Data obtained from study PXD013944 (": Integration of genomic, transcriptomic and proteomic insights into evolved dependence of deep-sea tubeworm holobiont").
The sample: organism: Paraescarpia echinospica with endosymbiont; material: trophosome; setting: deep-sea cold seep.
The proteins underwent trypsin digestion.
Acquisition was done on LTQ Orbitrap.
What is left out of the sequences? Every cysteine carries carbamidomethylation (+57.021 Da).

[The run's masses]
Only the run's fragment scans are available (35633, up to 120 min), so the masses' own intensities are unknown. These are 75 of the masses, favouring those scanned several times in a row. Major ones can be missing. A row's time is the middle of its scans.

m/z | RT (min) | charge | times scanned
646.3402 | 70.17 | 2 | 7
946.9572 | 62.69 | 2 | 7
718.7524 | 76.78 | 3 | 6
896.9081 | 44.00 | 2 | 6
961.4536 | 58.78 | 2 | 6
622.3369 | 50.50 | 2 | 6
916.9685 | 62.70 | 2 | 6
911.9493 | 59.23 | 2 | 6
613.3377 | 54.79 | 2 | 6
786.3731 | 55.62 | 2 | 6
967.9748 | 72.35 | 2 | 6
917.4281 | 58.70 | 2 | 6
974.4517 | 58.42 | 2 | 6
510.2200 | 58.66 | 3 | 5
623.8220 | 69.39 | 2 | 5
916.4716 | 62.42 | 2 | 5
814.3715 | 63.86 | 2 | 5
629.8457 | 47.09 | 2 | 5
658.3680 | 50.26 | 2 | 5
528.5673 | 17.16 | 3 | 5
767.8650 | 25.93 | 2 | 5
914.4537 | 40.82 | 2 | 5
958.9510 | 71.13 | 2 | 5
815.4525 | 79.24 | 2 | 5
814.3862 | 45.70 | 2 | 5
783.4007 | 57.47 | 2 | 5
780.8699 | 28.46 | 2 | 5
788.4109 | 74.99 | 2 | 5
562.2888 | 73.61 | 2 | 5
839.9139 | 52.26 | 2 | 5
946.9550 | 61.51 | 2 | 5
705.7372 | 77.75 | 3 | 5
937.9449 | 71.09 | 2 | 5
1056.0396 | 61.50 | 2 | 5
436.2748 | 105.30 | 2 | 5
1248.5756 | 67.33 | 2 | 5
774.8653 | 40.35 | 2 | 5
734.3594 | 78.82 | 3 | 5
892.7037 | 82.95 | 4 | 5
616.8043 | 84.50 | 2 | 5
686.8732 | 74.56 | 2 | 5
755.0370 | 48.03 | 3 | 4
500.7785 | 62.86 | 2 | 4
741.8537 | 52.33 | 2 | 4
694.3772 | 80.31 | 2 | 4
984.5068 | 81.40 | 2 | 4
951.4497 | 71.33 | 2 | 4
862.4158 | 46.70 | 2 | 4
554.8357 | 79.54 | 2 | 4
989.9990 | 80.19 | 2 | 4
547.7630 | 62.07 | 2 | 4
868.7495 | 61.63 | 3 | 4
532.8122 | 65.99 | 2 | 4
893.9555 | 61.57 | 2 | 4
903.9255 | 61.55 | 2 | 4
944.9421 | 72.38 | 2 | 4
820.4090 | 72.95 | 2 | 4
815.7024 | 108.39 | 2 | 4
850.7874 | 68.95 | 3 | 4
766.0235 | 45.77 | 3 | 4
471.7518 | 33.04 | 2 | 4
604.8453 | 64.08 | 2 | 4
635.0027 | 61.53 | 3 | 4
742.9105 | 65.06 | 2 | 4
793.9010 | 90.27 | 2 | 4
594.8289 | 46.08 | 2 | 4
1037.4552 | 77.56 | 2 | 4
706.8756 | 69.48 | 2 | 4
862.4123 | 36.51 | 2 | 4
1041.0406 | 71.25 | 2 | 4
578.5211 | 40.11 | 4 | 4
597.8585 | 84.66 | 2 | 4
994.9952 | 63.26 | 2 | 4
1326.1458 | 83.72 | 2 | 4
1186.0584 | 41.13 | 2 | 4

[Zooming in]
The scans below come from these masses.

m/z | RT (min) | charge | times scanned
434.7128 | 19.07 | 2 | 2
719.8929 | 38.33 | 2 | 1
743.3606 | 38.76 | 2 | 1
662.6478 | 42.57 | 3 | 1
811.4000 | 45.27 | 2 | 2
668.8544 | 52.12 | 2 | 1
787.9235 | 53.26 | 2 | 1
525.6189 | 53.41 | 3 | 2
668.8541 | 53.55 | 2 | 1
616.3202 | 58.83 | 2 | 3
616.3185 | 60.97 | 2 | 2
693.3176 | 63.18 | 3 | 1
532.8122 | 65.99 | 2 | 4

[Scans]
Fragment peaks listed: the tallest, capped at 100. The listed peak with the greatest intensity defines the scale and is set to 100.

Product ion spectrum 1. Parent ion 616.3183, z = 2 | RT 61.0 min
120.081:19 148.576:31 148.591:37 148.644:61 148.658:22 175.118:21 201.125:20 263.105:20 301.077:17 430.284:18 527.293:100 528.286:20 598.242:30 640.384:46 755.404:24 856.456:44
Interpreted peaks: 527.293 (y5), 640.384 (y6), 856.456 (y8), 755.404 (y7), 175.118 (y1), 263.105 (b2), 120.081 (imm F)
Assignment: FDLTDIPPSAR
Match confidence: 90%

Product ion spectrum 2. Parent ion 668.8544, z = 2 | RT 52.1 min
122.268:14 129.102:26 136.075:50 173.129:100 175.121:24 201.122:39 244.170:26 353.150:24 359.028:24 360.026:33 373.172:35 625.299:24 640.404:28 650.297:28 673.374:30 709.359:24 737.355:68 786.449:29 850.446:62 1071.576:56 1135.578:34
Interpreted peaks: 173.129 (a2), 737.355 (y6), 850.446 (y7), 1071.576 (y10-CH4SO), 201.122 (b2), 373.172 (b4), 1135.578 (y10), 786.449 (y7-CH4SO), 175.121 (y1)
Assignment: SIGDIISEAM(+15.99)KR as its M+1 isotope
Match confidence: 90%

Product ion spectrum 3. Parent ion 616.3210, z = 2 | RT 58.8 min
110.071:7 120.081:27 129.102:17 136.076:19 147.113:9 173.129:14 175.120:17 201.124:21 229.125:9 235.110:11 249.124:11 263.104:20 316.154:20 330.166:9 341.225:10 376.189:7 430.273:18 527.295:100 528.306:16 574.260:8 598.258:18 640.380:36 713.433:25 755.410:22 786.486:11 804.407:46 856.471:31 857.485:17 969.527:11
The same precursor as scan 1, but 2 min earlier. Shared peaks include scan 1's b2, y1, y5, y6 and y7.
Interpreted peaks: 527.295 (y5), 640.380 (y6), 120.081 (imm F), 755.410 (y7), 263.104 (b2), 175.120 (y1), 235.110 (a2), 330.166 (internal-DLT), 574.260 (b5-H2O), 376.189 (b3)
Assignment: FDLTDIPPSAR
Match confidence: 98%

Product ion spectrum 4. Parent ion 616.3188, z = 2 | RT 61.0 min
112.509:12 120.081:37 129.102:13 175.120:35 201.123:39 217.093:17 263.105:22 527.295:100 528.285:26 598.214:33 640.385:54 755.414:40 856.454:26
Same precursor as scan 1 and at about the same time. Recurring here: scan 1's b2, y1, y5, y6, y7 and y8.
Interpreted peaks: 527.295 (y5), 640.385 (y6), 755.414 (y7), 120.081 (imm F), 175.120 (y1), 856.454 (y8), 263.105 (b2)
Assignment: FDLTDIPPSAR
Match confidence: 95%

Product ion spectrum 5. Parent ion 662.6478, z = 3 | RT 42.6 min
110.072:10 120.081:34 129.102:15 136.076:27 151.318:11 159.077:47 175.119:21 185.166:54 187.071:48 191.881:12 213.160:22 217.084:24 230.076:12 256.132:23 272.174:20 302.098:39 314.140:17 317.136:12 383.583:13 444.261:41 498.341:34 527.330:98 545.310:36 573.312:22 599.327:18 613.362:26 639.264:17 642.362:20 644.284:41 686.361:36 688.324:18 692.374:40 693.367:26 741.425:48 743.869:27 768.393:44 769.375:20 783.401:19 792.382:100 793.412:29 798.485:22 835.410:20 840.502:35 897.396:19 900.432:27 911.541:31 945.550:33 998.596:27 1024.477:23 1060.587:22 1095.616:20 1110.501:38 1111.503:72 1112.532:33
Interpreted peaks: 792.382 (y14++), 187.071 (b2), 159.077 (a2), 302.098 (b3), 686.361 (y12++), 498.341 (y4), 120.081 (imm F), 945.550 (y8), 900.432 (y16++), 743.869 (y13++), 613.362 (y5), 1060.587 (y9), 798.485 (y7), 175.119 (y1), 272.174 (y2), 897.396 (b17-H2O++), 783.401 (y14-H2O++), 599.327 (y10++), 110.072 (imm H)
Assignment: DADTPDSSHDFGKDIIPR
Match confidence: 99%

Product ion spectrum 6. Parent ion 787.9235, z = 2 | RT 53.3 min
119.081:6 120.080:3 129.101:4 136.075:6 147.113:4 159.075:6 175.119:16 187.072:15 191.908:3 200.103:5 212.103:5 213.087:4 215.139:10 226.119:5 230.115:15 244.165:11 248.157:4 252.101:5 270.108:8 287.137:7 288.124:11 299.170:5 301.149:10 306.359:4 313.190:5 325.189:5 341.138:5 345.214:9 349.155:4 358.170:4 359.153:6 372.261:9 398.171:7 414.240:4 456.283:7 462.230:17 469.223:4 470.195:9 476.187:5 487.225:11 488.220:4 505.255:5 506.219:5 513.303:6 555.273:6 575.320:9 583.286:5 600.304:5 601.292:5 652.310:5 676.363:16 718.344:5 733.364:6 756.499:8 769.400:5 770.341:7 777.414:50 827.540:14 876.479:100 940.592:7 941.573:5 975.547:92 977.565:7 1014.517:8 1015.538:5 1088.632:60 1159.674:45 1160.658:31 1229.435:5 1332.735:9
Interpreted peaks: 876.479 (y8), 975.547 (y9), 1088.632 (y10), 777.414 (y7), 1159.674 (y11), 462.230 (y4), 676.363 (y6), 175.119 (y1), 230.115 (internal-TQ), 187.072 (b2), 288.124 (b3), 301.149 (internal-TQA), 215.139 (internal-TL), 575.320 (y5), 470.195 (b5-NH3), 270.108 (b3-H2O), 398.171 (b4-H2O), 287.137 (y2-NH3), 159.075 (a2), 600.304 (b6), 313.190 (internal-QAL), 200.103 (internal-QA), 212.103 (internal-TQ-H2O)
Assignment: GETQALVVTTLGTER
Match confidence: 99%

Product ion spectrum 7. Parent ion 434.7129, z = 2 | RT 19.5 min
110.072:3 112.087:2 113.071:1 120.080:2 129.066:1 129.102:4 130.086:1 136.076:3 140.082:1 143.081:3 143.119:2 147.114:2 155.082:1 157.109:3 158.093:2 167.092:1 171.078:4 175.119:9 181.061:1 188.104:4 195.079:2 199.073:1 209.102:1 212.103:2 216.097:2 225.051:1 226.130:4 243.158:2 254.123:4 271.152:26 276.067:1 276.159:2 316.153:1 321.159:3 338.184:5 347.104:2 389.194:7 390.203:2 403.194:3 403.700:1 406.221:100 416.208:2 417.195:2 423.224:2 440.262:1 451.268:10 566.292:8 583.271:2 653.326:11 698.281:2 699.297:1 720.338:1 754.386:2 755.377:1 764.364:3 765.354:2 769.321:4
Interpreted peaks: 653.326 (y5), 451.268 (y3), 175.119 (y1), 566.292 (y4), 338.184 (y2), 188.104 (a2), 157.109 (y1-H2O), 136.076 (imm Y), 321.159 (y2-NH3), 158.093 (y1-NH3), 112.087 (imm R-NH3), 216.097 (b2), 199.073 (b2-NH3), 316.153 (internal-SDI)
Assignment: QSSDIYR
Match confidence: 99%

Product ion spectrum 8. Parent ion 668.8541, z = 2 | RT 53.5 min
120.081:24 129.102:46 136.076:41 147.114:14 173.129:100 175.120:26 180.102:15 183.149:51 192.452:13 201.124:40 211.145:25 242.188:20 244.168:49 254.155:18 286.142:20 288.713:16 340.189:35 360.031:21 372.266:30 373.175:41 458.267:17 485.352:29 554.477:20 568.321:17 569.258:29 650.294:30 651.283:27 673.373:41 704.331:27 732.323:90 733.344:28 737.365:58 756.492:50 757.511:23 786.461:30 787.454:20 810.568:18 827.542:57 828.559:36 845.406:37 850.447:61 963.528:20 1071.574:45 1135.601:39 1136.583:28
Interpreted peaks: 173.129 (a2), 850.447 (y7), 737.365 (y6), 373.175 (b4), 201.124 (b2), 175.120 (y1), 286.142 (internal-IGD), 963.528 (y8)
Assignment: SIGDIISEAM(+15.99)KR as its M+1 isotope
Match confidence: 85%

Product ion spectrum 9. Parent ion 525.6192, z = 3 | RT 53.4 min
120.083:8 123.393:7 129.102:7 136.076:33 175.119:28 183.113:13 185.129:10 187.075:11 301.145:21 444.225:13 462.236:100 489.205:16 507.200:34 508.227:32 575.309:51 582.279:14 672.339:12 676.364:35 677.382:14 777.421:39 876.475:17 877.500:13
Same neutral mass as scan 6, in a different charge state and at about the same time. The peaks in common include that scan's b2, y1, y4, y5, y6, y7 and y8.
Interpreted peaks: 462.236 (y4), 575.309 (y5), 777.421 (y7), 676.364 (y6), 175.119 (y1), 876.475 (y8), 582.279 (b6-H2O), 444.225 (y4-H2O), 187.075 (b2), 185.129 (internal-AL)
Assignment: GETQALVVTTLGTER
Match confidence: 99%

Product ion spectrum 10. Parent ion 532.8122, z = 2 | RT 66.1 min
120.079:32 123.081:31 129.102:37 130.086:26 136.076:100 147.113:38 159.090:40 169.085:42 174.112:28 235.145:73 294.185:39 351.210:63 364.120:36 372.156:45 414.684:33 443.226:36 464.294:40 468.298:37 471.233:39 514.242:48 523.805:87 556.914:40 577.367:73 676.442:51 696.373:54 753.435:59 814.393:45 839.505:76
Interpreted peaks: 136.076 (imm Y), 523.805 (precursor-H2O++), 839.505 (y7), 577.367 (y5), 351.210 (y3), 753.435 (b7-H2O), 676.442 (y6), 372.156 (b3-NH3), 464.294 (y4), 471.233 (b4-NH3), 294.185 (y2), 147.113 (y1), 129.102 (y1-H2O), 120.079 (imm F), 130.086 (y1-NH3)
Assignment: QPYVLLGFK
Match confidence: 99%

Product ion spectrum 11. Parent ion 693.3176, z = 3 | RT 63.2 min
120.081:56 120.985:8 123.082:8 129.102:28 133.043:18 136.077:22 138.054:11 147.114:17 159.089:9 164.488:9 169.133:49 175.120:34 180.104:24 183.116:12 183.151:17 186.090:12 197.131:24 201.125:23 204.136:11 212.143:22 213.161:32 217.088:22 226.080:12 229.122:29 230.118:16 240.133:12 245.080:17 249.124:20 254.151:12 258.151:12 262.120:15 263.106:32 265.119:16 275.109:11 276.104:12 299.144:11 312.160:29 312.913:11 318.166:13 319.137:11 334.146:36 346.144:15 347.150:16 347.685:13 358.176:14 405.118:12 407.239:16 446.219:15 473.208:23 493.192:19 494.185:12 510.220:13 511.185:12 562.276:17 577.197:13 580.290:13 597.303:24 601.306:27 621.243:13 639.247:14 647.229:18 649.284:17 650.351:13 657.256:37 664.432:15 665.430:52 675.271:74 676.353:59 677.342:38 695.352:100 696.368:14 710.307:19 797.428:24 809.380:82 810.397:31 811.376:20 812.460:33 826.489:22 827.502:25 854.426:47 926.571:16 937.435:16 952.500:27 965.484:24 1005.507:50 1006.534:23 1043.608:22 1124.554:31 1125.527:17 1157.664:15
Interpreted peaks: 809.380 (y7), 676.353 (y6-H2O), 120.081 (imm F), 1005.507 (y9), 175.120 (y1), 312.160 (internal-PVD), 597.303 (y5), 136.077 (imm Y), 265.119 (a2), 446.219 (y8-NH3++), 346.144 (b3-H2O), 639.247 (b5), 347.685 (y6++), 621.243 (b5-H2O), 511.185 (b4)
Assignment: EYAM(+15.99)QATFNPVDPSFSTR as its M+1 isotope
Match confidence: 80%

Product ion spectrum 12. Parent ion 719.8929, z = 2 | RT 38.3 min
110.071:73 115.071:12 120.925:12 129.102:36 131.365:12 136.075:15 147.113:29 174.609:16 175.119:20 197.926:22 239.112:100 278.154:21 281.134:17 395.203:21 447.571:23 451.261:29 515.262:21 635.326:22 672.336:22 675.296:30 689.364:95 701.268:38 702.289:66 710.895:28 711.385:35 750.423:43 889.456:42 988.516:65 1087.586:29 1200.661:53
Interpreted peaks: 239.112 (b2), 689.364 (y6), 110.071 (imm H), 988.516 (y9), 1200.661 (y11), 750.423 (b7), 889.456 (y8), 129.102 (y1-H2O), 711.385 (precursor-NH3++), 451.261 (b4), 1087.586 (y10), 147.113 (y1), 710.895 (precursor-H2O++), 672.336 (y6-NH3), 278.154 (y2)
Assignment: HTLVVAEPSNLMK
Match confidence: 99%

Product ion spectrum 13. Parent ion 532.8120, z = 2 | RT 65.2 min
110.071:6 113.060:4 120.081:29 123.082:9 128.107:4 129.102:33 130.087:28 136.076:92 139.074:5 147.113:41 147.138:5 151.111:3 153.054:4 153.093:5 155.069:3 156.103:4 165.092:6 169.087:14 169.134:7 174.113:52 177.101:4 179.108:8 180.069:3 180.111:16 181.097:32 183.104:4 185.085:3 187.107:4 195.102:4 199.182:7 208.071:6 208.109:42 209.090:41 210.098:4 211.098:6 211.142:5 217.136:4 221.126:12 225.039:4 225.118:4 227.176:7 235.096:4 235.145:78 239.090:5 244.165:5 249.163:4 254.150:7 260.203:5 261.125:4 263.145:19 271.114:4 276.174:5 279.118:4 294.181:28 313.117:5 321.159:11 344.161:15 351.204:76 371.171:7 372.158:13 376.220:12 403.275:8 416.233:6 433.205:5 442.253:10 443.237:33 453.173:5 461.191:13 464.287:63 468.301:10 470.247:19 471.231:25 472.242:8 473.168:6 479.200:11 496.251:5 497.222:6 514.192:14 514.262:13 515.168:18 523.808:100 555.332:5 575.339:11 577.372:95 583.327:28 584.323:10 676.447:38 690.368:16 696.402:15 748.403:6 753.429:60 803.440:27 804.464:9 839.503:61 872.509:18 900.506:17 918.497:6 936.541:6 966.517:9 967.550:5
The same precursor as scan 10. The peaks in common include scan 10's y1, y2, y3, y4, y5, y6 and y7.
Interpreted peaks: 523.808 (precursor-H2O++), 577.372 (y5), 136.076 (imm Y), 351.204 (y3), 464.287 (y4), 839.503 (y7), 753.429 (b7-H2O), 208.109 (b2-H2O), 147.113 (y1), 209.090 (b2-NH3), 676.447 (y6), 129.102 (y1-H2O), 120.081 (imm F), 294.181 (y2), 583.327 (b5-H2O), 130.087 (y1-NH3), 471.231 (b4-NH3), 470.247 (b4-H2O), 900.506 (b8-H2O), 696.402 (b6-H2O), 372.158 (b3-NH3), 376.220 (internal-YVL), 227.176 (internal-LL), 199.182 (internal-LL-CO), 371.171 (b3-H2O), 918.497 (b8), 261.125 (internal-PY)
Assignment: QPYVLLGFK
Match confidence: 99%

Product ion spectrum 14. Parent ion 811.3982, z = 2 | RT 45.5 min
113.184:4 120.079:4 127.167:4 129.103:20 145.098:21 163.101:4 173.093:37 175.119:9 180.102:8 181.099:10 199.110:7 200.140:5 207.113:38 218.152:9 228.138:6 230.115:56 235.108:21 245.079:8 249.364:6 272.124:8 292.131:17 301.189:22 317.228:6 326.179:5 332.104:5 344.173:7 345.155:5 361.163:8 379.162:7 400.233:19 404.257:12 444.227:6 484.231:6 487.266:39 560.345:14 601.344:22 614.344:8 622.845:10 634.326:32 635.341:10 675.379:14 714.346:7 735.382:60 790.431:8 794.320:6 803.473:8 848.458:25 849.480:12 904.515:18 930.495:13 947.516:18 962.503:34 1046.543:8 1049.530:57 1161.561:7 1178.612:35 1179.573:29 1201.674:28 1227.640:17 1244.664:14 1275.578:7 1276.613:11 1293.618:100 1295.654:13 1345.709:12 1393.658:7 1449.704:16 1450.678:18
Interpreted peaks: 1293.618 (y12), 735.382 (y7), 1049.530 (y10), 230.115 (b3), 487.266 (y5), 207.113 (internal-FS-CO), 173.093 (b2), 962.503 (y9), 634.326 (y6), 848.458 (y8), 235.108 (internal-FS), 145.098 (a2), 400.233 (y4), 292.131 (internal-FSG), 1449.704 (y14), 175.119 (y1), 272.124 (internal-GVD), 245.079 (internal-DE), 1275.578 (y12-H2O), 1161.561 (y11-NH3), 326.179 (y3-NH3), 120.079 (imm F)
Assignment: TAGVDESNLTFSGPAR
Match confidence: 99%

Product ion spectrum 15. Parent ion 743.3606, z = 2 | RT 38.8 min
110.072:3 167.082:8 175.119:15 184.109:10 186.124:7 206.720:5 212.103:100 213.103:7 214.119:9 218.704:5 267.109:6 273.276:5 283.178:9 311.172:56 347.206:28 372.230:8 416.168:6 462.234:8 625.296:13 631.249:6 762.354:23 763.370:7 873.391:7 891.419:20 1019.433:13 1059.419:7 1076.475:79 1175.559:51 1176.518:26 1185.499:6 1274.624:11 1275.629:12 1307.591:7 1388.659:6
Interpreted peaks: 212.103 (b2), 1076.475 (y9), 311.172 (b3), 1175.559 (y10), 347.206 (y3), 762.354 (y6), 175.119 (y1), 625.296 (y5), 1275.629 (y11 13C), 1274.624 (y11), 184.109 (a2), 214.119 (internal-NV), 283.178 (a3), 462.234 (y4), 873.391 (y7-H2O), 186.124 (internal-NV-CO), 1388.659 (y12), 267.109 (internal-EH), 110.072 (imm H)
Assignment: PNVVGQEHYDTAR
Match confidence: 99%

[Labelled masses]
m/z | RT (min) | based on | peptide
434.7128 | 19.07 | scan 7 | QSSDIYR
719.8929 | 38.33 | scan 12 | HTLVVAEPSNLMK
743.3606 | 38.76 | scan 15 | PNVVGQEHYDTAR
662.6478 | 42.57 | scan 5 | DADTPDSSHDFGKDIIPR
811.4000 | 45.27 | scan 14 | TAGVDESNLTFSGPAR
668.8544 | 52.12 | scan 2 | SIGDIISEAM(+15.99)KR as its M+1 isotope
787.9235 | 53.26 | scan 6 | GETQALVVTTLGTER
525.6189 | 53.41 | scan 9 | GETQALVVTTLGTER
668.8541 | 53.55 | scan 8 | SIGDIISEAM(+15.99)KR as its M+1 isotope
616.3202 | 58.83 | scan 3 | FDLTDIPPSAR
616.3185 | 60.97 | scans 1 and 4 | FDLTDIPPSAR
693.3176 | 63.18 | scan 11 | EYAM(+15.99)QATFNPVDPSFSTR as its M+1 isotope (uncertain)
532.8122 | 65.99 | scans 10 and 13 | QPYVLLGFK